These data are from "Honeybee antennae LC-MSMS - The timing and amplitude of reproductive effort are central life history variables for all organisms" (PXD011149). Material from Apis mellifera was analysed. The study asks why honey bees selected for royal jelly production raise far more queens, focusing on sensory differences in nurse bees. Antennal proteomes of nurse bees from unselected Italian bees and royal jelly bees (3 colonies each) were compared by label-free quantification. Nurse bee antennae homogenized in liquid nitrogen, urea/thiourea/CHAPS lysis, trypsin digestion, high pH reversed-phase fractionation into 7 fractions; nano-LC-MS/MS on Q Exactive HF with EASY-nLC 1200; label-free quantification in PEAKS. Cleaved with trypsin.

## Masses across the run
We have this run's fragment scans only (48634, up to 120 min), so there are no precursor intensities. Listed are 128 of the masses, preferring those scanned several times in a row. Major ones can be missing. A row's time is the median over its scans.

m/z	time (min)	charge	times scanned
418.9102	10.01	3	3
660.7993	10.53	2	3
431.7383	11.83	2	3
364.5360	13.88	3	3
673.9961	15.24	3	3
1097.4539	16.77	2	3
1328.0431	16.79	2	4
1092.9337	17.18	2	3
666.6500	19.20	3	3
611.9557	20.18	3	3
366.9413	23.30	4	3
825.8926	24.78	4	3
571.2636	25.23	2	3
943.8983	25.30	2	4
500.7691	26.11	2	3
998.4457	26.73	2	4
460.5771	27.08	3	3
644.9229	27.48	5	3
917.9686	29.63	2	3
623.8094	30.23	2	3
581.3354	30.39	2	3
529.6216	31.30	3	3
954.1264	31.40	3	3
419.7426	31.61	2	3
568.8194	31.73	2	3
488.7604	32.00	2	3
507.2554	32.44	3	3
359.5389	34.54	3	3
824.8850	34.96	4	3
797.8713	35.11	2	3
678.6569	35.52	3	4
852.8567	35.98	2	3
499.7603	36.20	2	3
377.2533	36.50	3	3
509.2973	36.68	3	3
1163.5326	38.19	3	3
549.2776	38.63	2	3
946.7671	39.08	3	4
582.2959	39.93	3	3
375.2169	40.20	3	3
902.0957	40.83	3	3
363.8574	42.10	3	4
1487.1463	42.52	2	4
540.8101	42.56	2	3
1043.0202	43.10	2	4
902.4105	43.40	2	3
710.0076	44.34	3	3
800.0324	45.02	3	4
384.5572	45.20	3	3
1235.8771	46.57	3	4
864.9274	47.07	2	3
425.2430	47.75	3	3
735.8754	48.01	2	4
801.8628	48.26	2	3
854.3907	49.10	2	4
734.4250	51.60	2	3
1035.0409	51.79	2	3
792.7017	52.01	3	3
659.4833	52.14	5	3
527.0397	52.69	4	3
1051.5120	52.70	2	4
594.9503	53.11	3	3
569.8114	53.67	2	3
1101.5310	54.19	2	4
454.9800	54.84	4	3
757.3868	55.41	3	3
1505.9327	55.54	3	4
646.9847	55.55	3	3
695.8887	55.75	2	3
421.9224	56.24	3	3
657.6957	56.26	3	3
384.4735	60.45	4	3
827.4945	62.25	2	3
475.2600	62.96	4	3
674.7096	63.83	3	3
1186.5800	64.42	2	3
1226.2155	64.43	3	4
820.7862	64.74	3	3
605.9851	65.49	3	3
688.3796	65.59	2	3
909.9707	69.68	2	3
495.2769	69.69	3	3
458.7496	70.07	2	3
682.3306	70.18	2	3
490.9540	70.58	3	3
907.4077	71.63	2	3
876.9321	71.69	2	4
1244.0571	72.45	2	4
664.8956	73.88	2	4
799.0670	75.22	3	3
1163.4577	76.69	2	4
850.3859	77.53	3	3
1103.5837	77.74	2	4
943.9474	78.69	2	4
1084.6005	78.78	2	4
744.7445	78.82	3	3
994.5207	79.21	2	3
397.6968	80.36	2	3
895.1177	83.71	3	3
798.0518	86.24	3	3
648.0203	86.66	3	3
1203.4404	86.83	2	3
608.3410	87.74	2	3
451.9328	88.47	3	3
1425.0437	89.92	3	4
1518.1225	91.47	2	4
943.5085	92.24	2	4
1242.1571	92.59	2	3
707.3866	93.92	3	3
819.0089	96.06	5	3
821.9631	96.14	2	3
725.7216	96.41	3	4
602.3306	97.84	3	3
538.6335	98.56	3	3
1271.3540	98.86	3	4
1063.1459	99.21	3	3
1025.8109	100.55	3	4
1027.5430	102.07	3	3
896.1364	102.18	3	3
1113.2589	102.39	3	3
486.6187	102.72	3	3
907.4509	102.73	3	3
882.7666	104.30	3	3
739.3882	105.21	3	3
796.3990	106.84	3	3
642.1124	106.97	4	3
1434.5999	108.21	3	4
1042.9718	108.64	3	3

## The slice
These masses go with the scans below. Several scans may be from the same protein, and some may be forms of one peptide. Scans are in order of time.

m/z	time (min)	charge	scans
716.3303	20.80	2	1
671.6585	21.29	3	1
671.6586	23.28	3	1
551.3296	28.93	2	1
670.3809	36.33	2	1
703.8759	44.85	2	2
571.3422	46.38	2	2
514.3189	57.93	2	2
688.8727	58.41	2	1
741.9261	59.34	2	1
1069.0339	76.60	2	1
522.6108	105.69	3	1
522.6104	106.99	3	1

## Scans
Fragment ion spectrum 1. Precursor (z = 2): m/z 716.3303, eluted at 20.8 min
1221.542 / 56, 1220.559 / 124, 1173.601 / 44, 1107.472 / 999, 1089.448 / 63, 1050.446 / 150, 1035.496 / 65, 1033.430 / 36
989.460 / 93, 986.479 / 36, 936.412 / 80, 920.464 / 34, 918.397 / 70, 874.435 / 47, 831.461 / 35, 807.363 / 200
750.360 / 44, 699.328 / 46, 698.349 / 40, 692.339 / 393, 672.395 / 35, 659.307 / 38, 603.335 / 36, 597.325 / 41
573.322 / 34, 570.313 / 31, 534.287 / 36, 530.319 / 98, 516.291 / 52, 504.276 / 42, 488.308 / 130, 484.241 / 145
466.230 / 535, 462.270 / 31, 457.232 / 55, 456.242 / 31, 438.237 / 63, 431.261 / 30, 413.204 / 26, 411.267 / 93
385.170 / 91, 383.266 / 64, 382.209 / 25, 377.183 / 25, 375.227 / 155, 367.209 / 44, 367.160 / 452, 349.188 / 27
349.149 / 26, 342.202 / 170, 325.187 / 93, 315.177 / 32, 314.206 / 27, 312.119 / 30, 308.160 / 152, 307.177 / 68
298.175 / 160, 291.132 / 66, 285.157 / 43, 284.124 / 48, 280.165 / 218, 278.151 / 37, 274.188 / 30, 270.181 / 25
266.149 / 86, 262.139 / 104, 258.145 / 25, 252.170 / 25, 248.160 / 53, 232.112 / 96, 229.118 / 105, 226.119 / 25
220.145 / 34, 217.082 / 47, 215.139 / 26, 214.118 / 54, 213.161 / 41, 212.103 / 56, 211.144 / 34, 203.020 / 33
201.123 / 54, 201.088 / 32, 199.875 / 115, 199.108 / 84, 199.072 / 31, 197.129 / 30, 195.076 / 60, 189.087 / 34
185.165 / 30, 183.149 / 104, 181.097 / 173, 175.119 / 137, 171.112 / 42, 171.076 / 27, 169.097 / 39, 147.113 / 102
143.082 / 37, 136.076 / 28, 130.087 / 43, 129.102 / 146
Marked peaks: 175.12 [y1], 195.08 [b2-NH3], 212.10 [b2], 274.19 [y2], 285.16 [internal-IGN], 307.18 [b3-H2O], 308.16 [b3-NH3], 325.19 [b3], 382.21 [b4], 504.28 [y4], 659.31 [y12++], 692.34 [y6], 807.36 [y7], 918.40 [y8-H2O], 936.41 [y8], 1033.43 [y9-NH3], 1050.45 [y9], 1107.47 [y10], 1220.56 [y11]
Putative IDs: {"NPIGNEDGMETVR": 0.99}
From: Neurotactin (LOC408447, A0A7M7M5I8)

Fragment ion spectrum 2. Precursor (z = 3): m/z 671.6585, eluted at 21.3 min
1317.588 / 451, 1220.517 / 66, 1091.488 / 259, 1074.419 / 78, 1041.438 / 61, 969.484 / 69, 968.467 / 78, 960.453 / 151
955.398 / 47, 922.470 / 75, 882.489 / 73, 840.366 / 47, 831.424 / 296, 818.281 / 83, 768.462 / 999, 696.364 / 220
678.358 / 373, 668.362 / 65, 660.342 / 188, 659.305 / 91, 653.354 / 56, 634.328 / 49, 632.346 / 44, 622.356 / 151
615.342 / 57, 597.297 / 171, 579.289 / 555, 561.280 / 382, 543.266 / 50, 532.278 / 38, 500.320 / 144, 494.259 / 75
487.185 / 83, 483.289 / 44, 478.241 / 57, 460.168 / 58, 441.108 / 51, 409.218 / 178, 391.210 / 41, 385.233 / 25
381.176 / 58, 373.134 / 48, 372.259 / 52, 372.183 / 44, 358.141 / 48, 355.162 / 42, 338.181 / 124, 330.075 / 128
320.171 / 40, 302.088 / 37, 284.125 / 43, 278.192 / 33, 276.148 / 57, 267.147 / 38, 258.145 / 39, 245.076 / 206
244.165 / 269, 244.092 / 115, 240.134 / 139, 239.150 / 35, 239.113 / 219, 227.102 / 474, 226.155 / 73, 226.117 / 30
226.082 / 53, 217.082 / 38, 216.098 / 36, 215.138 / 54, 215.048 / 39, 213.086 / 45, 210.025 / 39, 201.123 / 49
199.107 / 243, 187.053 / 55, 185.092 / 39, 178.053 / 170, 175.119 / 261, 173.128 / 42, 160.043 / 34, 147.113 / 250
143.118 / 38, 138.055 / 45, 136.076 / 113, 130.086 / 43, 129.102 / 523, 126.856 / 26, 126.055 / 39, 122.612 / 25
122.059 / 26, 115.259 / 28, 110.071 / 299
Marked peaks: 110.07 [Imm-H], 129.10 [y1-H2O], 130.09 [y1-NH3], 147.11 [y1], 173.13 [internal-TV-CO], 199.11 [internal-PE-CO], 201.12 [internal-TV], 216.10 [internal-DQ-CO], 217.08 [internal-ES], 226.16 [y2-H2O], 227.10 [internal-PE], 239.11 [b2], 240.13 [internal-VAS-H2O], 244.09 [internal-DQ], 244.17 [y2], 245.08 [internal-ED], 258.15 [internal-VAS], 320.17 [b3-H2O], 338.18 [b3], 358.14 [internal-PEM], 372.18 [internal-DQK], 372.26 [y3], 373.13 [internal-EDQ], 391.21 [b4-H2O], 409.22 [b4], 460.17 [internal-SEDQ], 478.24 [b5-H2O], 483.29 [y4-NH3], 487.19 [internal-PEME], 500.32 [y4], 579.29 [b6-H2O], 597.30 [b6], 615.34 [y5], 659.31 [y11++], 678.36 [b7-H2O], 696.36 [b7], 831.42 [y7], 922.47 [b9], 960.45 [y8], 1091.49 [y9], 1317.59 [y11]
Putative IDs: {"HTVASTVPEMESEDQKPK": 0.99}
From: Neurotactin (LOC408447, A0A7M7M5I8)

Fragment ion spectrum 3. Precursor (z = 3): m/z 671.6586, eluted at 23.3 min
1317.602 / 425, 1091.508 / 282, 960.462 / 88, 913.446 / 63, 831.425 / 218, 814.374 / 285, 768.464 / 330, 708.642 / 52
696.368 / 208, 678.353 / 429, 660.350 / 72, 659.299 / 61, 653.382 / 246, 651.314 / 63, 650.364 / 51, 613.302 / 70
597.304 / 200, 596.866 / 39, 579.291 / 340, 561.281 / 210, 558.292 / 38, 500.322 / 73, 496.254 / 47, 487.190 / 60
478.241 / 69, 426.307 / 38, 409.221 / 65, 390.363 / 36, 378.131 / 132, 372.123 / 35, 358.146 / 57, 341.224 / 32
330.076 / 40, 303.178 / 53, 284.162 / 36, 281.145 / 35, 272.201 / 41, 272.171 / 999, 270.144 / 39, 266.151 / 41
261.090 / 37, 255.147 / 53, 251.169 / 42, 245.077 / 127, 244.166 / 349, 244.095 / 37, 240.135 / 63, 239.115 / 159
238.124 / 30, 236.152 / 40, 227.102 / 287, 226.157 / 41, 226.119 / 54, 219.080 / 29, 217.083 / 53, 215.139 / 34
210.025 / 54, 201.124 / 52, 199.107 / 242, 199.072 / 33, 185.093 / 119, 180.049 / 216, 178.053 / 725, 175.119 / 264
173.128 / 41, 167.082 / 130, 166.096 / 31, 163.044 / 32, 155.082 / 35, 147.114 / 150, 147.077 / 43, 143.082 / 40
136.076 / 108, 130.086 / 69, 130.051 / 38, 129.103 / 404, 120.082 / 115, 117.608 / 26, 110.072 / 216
Same precursor as scan 2, but 2 min later. The peaks in common include scan 2's y1, y2, y4, y7, y8, y9, y11 and y11++.
Marked peaks: 110.07 [Imm-H], 129.10 [y1-H2O], 130.09 [y1-NH3], 147.11 [y1], 226.16 [y2-H2O], 239.12 [b2], 244.17 [y2], 358.15 [internal-PEM], 409.22 [b4], 478.24 [b5-H2O], 487.19 [internal-PEME], 496.25 [b5], 500.32 [y4], 579.29 [b6-H2O], 597.30 [b6], 659.30 [y11++], 678.35 [b7-H2O], 696.37 [b7], 831.43 [y7], 960.46 [y8], 1091.51 [y9], 1317.60 [y11]
Putative IDs: {"HTVASTVPEMESEDQKPK": 0.99}
From: Neurotactin (LOC408447, A0A7M7M5I8)

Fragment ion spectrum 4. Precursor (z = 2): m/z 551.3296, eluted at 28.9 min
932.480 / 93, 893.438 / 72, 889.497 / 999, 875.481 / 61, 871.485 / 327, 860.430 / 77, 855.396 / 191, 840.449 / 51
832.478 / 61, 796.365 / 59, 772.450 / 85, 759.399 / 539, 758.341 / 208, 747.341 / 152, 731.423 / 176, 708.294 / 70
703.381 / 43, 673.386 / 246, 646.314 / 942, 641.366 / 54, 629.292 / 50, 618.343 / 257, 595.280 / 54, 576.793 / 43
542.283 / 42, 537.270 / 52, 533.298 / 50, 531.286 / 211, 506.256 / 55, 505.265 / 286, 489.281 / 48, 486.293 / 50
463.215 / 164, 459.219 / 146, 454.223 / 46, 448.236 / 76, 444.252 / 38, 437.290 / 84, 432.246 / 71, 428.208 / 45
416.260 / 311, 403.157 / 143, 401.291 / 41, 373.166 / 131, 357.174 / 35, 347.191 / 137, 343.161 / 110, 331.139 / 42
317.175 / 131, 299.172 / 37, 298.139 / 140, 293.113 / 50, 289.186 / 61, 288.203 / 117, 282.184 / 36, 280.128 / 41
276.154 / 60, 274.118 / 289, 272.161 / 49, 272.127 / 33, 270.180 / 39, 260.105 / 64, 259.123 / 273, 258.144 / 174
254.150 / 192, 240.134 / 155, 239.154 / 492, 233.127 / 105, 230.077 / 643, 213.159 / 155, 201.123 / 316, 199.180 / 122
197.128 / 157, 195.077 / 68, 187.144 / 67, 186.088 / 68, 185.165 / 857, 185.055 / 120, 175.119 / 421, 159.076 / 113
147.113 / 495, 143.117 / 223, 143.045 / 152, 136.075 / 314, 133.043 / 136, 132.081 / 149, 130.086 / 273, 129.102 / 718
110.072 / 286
Marked peaks: 129.10 [y1-H2O], 130.09 [y1-NH3], 147.11 [y1], 185.17 [a2], 213.16 [b2], 254.15 [internal-IGT-H2O], 258.14 [y2-H2O], 270.18 [b3], 272.16 [internal-IGT], 276.15 [y2], 347.19 [y3], 448.24 [y4], 505.27 [y5], 618.34 [y6], 731.42 [y7], 832.48 [y8], 871.49 [y9-H2O], 889.50 [y9]
Putative IDs: {"VIGTLLGTAEK": 0.99}
From: Eukaryotic translation initiation factor 3 subunit F (LOC413145, A0A7M7TFF6)

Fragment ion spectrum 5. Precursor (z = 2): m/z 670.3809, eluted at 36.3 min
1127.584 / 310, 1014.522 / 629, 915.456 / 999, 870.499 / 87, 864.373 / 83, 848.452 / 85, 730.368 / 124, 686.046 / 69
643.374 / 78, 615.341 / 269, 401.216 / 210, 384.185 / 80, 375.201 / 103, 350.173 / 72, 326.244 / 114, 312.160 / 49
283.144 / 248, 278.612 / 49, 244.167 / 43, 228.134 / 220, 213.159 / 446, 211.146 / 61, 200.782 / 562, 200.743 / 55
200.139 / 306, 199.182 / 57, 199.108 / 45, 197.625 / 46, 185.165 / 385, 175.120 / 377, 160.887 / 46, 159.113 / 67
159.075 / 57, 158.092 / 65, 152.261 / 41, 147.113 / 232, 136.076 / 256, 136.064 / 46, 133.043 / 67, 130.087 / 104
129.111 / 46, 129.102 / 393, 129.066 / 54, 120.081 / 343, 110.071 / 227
Marked peaks: 158.09 [y1-NH3], 175.12 [y1], 185.17 [a2], 211.15 [internal-LP], 213.16 [b2], 326.24 [b3], 384.19 [y3-NH3], 401.22 [y3], 615.34 [y5], 730.37 [y6], 915.46 [y8], 1014.52 [y9]
Putative IDs: {"VLIVGQDTLPER": 0.99}
From: Neurotactin (LOC408447, A0A7M7M5I8)

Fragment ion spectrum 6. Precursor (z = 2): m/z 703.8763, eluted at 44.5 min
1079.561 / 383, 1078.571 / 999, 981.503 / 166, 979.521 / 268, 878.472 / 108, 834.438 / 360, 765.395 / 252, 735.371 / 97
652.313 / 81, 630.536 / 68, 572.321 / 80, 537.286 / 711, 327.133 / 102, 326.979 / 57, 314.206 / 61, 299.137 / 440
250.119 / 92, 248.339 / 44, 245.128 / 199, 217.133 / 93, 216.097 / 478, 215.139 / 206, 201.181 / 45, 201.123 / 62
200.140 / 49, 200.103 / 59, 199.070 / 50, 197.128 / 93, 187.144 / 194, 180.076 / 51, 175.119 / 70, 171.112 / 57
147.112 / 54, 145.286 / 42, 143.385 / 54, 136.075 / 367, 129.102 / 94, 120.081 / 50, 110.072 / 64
Marked peaks: 120.08 [Imm-F], 136.08 [Imm-Y], 175.12 [y1], 199.07 [b2-NH3], 216.10 [b2], 572.32 [y5], 834.44 [y7], 981.50 [y8], 1078.57 [y9]
Putative IDs: {"TNIPFYVATQPR": 0.99}
From: Neurotactin (LOC408447, A0A7M7M5I8)

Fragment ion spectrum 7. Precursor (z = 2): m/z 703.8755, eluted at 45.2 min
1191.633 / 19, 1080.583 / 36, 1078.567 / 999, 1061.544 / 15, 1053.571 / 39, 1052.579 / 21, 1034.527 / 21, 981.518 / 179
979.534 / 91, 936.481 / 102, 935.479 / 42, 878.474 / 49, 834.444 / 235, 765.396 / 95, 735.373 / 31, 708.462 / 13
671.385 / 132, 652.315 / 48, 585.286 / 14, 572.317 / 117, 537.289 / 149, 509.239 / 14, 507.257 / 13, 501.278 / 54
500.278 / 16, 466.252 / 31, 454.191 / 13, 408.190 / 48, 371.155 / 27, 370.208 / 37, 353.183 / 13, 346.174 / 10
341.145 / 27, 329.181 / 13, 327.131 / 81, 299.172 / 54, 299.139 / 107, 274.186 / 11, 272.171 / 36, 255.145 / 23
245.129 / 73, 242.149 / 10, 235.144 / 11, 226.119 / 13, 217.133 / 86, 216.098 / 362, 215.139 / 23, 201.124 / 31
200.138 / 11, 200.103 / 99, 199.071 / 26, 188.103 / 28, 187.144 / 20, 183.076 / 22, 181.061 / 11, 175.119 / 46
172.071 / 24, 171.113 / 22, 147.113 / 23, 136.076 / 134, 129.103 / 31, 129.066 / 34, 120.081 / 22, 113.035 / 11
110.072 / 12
The same precursor as scan 6. Recurring here: that scan's b2, y1, y5, y7, y8 and y9.
Marked peaks: 120.08 [Imm-F], 136.08 [Imm-Y], 171.11 [internal-VA], 175.12 [y1], 188.10 [a2], 199.07 [b2-NH3], 216.10 [b2], 217.13 [internal-PF-CO], 226.12 [internal-QP], 245.13 [internal-PF], 255.15 [y2-NH3], 272.17 [y2], 329.18 [b3], 408.19 [internal-PFY], 501.28 [y4], 507.26 [internal-PFYV], 572.32 [y5], 671.39 [y6], 834.44 [y7], 981.52 [y8], 1061.54 [y9-NH3], 1078.57 [y9], 1191.63 [y10]
Putative IDs: {"TNIPFYVATQPR": 0.99}
From: Neurotactin (LOC408447, A0A7M7M5I8)

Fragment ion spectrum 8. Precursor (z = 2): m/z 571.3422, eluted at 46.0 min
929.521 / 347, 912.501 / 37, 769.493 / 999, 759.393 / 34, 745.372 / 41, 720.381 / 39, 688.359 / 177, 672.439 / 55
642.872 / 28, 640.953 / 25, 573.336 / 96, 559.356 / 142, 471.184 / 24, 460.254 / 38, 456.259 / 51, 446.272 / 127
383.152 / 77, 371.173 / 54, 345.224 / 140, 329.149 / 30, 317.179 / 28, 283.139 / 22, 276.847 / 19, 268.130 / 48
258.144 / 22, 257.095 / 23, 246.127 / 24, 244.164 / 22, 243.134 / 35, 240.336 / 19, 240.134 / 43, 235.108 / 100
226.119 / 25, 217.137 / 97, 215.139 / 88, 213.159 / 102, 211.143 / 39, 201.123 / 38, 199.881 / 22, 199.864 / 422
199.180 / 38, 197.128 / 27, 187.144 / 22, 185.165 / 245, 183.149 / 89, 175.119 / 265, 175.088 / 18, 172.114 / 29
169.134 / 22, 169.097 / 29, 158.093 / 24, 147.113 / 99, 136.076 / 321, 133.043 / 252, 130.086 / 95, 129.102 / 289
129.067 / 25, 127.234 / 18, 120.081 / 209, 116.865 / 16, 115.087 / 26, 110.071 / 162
Marked peaks: 133.04 [Imm-C(cam)], 158.09 [y1-NH3], 175.12 [y1], 183.15 [internal-PL-CO], 185.17 [a2], 187.14 [internal-LT-CO], 197.13 [internal-LT-H2O], 201.12 [internal-TV], 211.14 [internal-PL], 213.16 [b2], 215.14 [internal-LT], 345.22 [y3], 371.17 [internal-IC[Carbamidomethyl]P], 446.27 [y4], 456.26 [y8-H2O++], 559.36 [y5], 672.44 [y6], 769.49 [y7], 912.50 [y8-NH3], 929.52 [y8]
Putative IDs: {"VIC[Carbamidomethyl]PLLTVAR": 0.99}
From: Neurotactin (LOC408447, A0A7M7M5I8)

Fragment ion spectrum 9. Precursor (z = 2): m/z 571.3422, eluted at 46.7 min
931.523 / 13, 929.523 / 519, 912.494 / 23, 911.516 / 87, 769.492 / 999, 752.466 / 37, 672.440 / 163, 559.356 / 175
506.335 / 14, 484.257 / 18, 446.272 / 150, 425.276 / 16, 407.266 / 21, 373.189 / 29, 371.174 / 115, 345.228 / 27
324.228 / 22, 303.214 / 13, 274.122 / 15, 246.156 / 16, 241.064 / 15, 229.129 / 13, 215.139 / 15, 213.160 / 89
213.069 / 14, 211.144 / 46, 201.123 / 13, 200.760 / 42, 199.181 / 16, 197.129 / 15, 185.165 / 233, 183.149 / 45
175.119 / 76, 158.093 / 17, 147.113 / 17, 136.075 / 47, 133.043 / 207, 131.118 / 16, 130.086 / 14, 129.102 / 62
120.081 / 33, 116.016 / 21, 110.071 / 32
Same precursor as scan 8. The peaks in common include that scan's b2, y1, y3, y4, y5, y6, y7 and y8.
Marked peaks: 133.04 [Imm-C(cam)], 158.09 [y1-NH3], 175.12 [y1], 183.15 [internal-PL-CO], 185.17 [a2], 197.13 [internal-LT-H2O], 201.12 [internal-TV], 211.14 [internal-PL], 213.16 [b2], 215.14 [internal-LT], 229.13 [y2-NH3], 246.16 [y2], 274.12 [internal-IC[Carbamidomethyl]], 324.23 [internal-PLL], 345.23 [y3], 371.17 [internal-IC[Carbamidomethyl]P], 373.19 [b3], 425.28 [internal-PLLT], 446.27 [y4], 484.26 [internal-IC[Carbamidomethyl]PL], 559.36 [y5], 672.44 [y6], 752.47 [y7-NH3], 769.49 [y7], 911.52 [y8-H2O], 912.49 [y8-NH3], 929.52 [y8]
Putative IDs: {"VIC[Carbamidomethyl]PLLTVAR": 0.99}
From: Neurotactin (LOC408447, A0A7M7M5I8)

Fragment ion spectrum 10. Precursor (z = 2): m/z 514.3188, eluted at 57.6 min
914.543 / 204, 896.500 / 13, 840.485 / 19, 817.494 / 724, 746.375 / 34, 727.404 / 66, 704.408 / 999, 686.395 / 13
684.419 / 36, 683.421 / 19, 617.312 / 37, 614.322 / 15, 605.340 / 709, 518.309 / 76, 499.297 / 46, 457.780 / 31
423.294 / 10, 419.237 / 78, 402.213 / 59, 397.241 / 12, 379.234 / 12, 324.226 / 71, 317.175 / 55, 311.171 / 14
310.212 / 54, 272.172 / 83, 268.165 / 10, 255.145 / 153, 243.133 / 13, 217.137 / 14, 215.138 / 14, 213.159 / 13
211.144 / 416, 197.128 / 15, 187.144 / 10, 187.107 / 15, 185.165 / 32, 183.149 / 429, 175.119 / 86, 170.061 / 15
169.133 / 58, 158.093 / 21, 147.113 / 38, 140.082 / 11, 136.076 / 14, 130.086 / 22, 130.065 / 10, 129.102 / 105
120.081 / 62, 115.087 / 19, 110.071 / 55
Marked peaks: 120.08 [Imm-F], 158.09 [y1-NH3], 175.12 [y1], 183.15 [a2], 185.17 [internal-LV-CO], 187.11 [internal-VS], 211.14 [b2], 213.16 [internal-LV], 255.15 [y2-NH3], 272.17 [y2], 310.21 [internal-PLV], 324.23 [b3], 397.24 [internal-PLVS], 402.21 [y3-NH3], 419.24 [y3], 423.29 [b4], 457.78 [y8++], 518.31 [y4], 605.34 [y5], 686.40 [y6-H2O], 704.41 [y6], 817.49 [y7], 914.54 [y8]
Putative IDs: {"LPLVSVFPR": 0.99}
From: Neurotactin (LOC408447, A0A7M7M5I8)

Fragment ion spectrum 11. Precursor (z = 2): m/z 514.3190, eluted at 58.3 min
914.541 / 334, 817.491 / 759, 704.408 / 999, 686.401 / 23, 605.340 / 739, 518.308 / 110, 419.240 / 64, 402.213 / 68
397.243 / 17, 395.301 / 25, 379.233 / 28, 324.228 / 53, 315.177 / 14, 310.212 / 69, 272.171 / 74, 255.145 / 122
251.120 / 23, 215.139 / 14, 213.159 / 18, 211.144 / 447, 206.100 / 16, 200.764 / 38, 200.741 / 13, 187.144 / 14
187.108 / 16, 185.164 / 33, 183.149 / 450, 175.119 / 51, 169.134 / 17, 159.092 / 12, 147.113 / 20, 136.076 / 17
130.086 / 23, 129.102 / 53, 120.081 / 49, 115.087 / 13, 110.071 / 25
Same precursor as scan 10. The peaks in common include scan 10's y1, y2, y3, y4, y5, y6, y7 and y8.
Marked peaks: 120.08 [Imm-F], 175.12 [y1], 183.15 [a2], 185.16 [internal-LV-CO], 187.11 [internal-VS], 211.14 [b2], 213.16 [internal-LV], 255.15 [y2-NH3], 272.17 [y2], 310.21 [internal-PLV], 324.23 [b3], 397.24 [internal-PLVS], 402.21 [y3-NH3], 419.24 [y3], 518.31 [y4], 605.34 [y5], 686.40 [y6-H2O], 704.41 [y6], 817.49 [y7], 914.54 [y8]
Putative IDs: {"LPLVSVFPR": 0.99}
From: Neurotactin (LOC408447, A0A7M7M5I8)

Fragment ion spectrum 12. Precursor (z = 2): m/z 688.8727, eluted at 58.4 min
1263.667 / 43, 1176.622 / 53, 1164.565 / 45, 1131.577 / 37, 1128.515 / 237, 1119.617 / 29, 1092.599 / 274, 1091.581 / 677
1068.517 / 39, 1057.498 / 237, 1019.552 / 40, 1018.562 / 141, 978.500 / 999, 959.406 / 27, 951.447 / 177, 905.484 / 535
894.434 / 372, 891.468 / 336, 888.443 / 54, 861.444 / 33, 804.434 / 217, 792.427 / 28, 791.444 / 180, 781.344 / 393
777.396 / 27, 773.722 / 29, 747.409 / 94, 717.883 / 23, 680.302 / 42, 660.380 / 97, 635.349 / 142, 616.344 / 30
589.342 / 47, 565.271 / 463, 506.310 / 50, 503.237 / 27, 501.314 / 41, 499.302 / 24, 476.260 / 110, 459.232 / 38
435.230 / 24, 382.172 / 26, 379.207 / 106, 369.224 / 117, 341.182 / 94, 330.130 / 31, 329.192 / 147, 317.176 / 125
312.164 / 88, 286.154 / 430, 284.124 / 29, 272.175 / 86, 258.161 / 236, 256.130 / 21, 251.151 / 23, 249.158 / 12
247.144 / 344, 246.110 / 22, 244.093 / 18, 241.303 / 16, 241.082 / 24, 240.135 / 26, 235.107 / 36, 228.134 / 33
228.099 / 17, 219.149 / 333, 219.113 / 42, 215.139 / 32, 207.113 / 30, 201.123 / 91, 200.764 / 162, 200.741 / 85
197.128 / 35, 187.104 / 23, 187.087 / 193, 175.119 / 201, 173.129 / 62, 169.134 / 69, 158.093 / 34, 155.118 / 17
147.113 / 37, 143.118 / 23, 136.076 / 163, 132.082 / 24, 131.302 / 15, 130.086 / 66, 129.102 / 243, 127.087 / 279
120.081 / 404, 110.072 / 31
Marked peaks: 120.08 [Imm-F], 158.09 [y1-NH3], 175.12 [y1], 258.16 [a2], 286.15 [b2], 312.16 [y3-NH3], 329.19 [y3], 459.23 [y4-NH3], 476.26 [y4], 589.34 [y5], 660.38 [y6], 747.41 [y7], 804.43 [y8], 891.47 [y9], 978.50 [y10], 1091.58 [y11]
Putative IDs: {"VWISSGSAIFPGR": 0.99}
From: Neurotactin (LOC408447, A0A7M7M5I8)
Probable second peptide in the scan: VFAYLTDGEGFR, charge 2, m/z 687.84; its peaks: 247.14 [b2], 379.21 [y3], 565.27 [y5], 680.30 [y6], 781.34 [y7], 894.43 [y8], 1057.50 [y9]

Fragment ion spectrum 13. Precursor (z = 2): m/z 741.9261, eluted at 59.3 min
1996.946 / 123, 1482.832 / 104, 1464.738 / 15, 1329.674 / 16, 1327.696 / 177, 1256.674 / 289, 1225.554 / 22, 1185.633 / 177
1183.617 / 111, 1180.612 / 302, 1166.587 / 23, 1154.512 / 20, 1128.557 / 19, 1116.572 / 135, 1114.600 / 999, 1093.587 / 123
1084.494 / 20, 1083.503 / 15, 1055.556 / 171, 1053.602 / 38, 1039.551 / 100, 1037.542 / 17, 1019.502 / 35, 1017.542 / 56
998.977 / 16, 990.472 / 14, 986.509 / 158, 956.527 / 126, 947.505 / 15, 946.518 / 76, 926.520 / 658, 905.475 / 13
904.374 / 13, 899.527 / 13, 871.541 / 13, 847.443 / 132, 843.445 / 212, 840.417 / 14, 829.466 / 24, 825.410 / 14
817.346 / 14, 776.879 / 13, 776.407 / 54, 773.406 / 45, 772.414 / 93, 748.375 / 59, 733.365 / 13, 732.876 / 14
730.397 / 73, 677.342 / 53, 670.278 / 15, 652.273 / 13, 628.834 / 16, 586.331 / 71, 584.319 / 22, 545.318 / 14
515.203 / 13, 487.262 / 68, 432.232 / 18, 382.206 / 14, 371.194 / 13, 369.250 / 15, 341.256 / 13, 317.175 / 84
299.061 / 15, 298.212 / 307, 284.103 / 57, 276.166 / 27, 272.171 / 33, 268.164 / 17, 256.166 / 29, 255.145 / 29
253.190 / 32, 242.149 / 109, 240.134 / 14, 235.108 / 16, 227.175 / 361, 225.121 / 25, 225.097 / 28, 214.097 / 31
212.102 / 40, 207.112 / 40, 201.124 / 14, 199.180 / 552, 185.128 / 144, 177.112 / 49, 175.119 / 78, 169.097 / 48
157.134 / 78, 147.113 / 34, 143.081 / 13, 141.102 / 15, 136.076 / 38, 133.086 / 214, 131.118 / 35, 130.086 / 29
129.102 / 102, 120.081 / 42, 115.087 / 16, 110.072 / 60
Marked peaks: 157.13 [a2], 175.12 [y1], 185.13 [b2], 298.21 [b3], 371.19 [internal-LQE], 382.21 [internal-PVGQ], 432.23 [y3], 545.32 [y4], 730.40 [y6], 829.47 [y7], 926.52 [y8], 1037.54 [y9-H2O], 1055.56 [y9], 1166.59 [y10-NH3], 1183.62 [y10]
Putative IDs: {"AILQEPVGQIWAR picked at isotope +2": 0.90}
From: Neurotactin (LOC408447, A0A7M7M5I8)

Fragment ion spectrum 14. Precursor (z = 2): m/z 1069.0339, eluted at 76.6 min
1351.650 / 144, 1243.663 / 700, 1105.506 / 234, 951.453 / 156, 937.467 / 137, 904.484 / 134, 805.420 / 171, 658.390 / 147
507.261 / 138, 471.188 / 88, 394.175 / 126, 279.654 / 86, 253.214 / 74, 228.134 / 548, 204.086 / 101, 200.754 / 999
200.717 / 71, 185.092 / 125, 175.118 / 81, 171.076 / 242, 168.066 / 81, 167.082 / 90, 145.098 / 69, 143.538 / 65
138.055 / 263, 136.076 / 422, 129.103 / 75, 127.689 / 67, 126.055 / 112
Marked peaks: 129.10 [y1-H2O], 136.08 [Imm-Y], 228.13 [b2], 394.18 [y3], 507.26 [y4], 805.42 [y7], 904.48 [y8], 1243.66 [y11]
Putative IDs: {"VQITC[Carbamidomethyl]YEPEIVGLQLC[Carbamidomethyl]SK": 0.90}
From: Eukaryotic translation initiation factor 3 subunit F (LOC413145, A0A7M7TFF6)

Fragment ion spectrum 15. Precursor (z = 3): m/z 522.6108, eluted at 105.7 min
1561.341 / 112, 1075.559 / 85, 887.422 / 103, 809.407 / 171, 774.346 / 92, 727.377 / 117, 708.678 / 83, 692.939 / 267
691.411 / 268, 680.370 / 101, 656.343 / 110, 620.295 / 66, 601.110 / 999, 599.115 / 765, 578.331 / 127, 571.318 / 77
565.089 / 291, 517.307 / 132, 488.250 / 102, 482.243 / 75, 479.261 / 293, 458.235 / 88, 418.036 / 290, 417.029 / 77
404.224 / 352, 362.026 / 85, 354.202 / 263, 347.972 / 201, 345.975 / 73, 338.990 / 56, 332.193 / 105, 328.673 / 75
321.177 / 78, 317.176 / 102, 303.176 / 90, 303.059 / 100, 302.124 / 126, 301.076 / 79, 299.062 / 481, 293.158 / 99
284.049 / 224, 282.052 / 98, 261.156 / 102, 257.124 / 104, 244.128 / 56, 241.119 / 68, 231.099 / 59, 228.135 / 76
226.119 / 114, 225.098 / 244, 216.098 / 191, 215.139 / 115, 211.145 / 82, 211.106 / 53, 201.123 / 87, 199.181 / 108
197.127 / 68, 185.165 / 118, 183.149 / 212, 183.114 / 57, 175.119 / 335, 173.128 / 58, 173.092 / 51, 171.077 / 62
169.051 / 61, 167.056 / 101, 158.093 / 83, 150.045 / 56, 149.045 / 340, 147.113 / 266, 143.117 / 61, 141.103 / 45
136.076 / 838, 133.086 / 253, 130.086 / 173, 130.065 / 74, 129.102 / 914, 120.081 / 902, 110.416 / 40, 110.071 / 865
Marked peaks: 136.08 [Imm-Y], 158.09 [y1-NH3], 171.08 [b2-H2O], 175.12 [y1], 303.18 [y3], 404.22 [y4], 517.31 [y5], 680.37 [y6], 809.41 [y7]
Putative IDs: {"STLNELVEYITAGR": 0.90}
From: Serine/threonine protein phosphatase 2A regulatory subunit (LOC551258, A0A7M7RBS9)

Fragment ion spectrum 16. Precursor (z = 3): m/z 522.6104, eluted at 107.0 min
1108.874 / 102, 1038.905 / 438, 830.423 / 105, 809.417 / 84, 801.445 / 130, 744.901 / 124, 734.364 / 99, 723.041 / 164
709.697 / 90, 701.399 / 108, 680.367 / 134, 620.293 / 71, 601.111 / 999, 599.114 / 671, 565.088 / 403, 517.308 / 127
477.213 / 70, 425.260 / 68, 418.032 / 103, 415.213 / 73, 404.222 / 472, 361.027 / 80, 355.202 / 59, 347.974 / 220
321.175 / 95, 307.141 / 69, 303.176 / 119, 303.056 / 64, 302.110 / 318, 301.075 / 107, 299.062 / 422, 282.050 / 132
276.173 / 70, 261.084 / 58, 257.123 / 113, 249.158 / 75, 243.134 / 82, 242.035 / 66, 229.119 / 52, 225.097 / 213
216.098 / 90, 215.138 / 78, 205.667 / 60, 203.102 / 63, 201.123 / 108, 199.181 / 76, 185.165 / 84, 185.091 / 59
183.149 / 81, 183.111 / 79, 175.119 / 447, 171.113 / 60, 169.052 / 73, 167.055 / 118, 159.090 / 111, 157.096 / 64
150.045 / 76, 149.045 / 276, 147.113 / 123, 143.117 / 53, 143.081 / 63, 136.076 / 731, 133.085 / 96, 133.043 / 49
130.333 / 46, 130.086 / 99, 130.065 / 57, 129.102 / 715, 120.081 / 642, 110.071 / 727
Same precursor as scan 15. The peaks in common include that scan's y1, y3, y4, y5, y6 and y7.
Marked peaks: 136.08 [Imm-Y], 175.12 [y1], 303.18 [y3], 404.22 [y4], 517.31 [y5], 680.37 [y6], 809.42 [y7]
Putative IDs: {"STLNELVEYITAGR": 0.85}
From: Serine/threonine protein phosphatase 2A regulatory subunit (LOC551258, A0A7M7RBS9)

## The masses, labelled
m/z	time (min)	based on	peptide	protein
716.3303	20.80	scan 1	NPIGNEDGMETVR	Neurotactin (A0A7M7M5I8)
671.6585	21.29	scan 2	HTVASTVPEMESEDQKPK	Neurotactin (A0A7M7M5I8)
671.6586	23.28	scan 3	HTVASTVPEMESEDQKPK	Neurotactin (A0A7M7M5I8)
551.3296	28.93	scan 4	VIGTLLGTAEK	Eukaryotic translation initiation factor 3 subunit F (A0A7M7TFF6)
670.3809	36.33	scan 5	VLIVGQDTLPER	Neurotactin (A0A7M7M5I8)
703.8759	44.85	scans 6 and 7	TNIPFYVATQPR	Neurotactin (A0A7M7M5I8)
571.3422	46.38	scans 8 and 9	VIC[Carbamidomethyl]PLLTVAR	Neurotactin (A0A7M7M5I8)
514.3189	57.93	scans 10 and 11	LPLVSVFPR	Neurotactin (A0A7M7M5I8)
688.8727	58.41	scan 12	VWISSGSAIFPGR	Neurotactin (A0A7M7M5I8)
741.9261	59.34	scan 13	AILQEPVGQIWAR picked at isotope +2	Neurotactin (A0A7M7M5I8)
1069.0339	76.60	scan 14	VQITC[Carbamidomethyl]YEPEIVGLQLC[Carbamidomethyl]SK	Eukaryotic translation initiation factor 3 subunit F (A0A7M7TFF6)
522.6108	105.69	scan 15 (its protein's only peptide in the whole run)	STLNELVEYITAGR	Serine/threonine protein phosphatase 2A regulatory subunit (A0A7M7RBS9) (rests on one peptide)
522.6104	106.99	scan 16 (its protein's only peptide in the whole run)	STLNELVEYITAGR	Serine/threonine protein phosphatase 2A regulatory subunit (A0A7M7RBS9) (rests on one peptide)

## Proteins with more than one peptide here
- Scans 1, 2, 3, 5, 6, 7, 8, 9, 10, 11, 12 and 13: 8 peptides of Neurotactin (LOC408447, A0A7M7M5I8). These scans cover residues 31-48, 124-132, 164-176, 451-463, 531-543, 614-623, 626-637 and 692-703 of its 724 residues.
- Scans 4 and 14: 2 peptides of Eukaryotic translation initiation factor 3 subunit F (LOC413145, A0A7M7TFF6). These scans cover residues 31-41 and 153-170 of its 285 residues.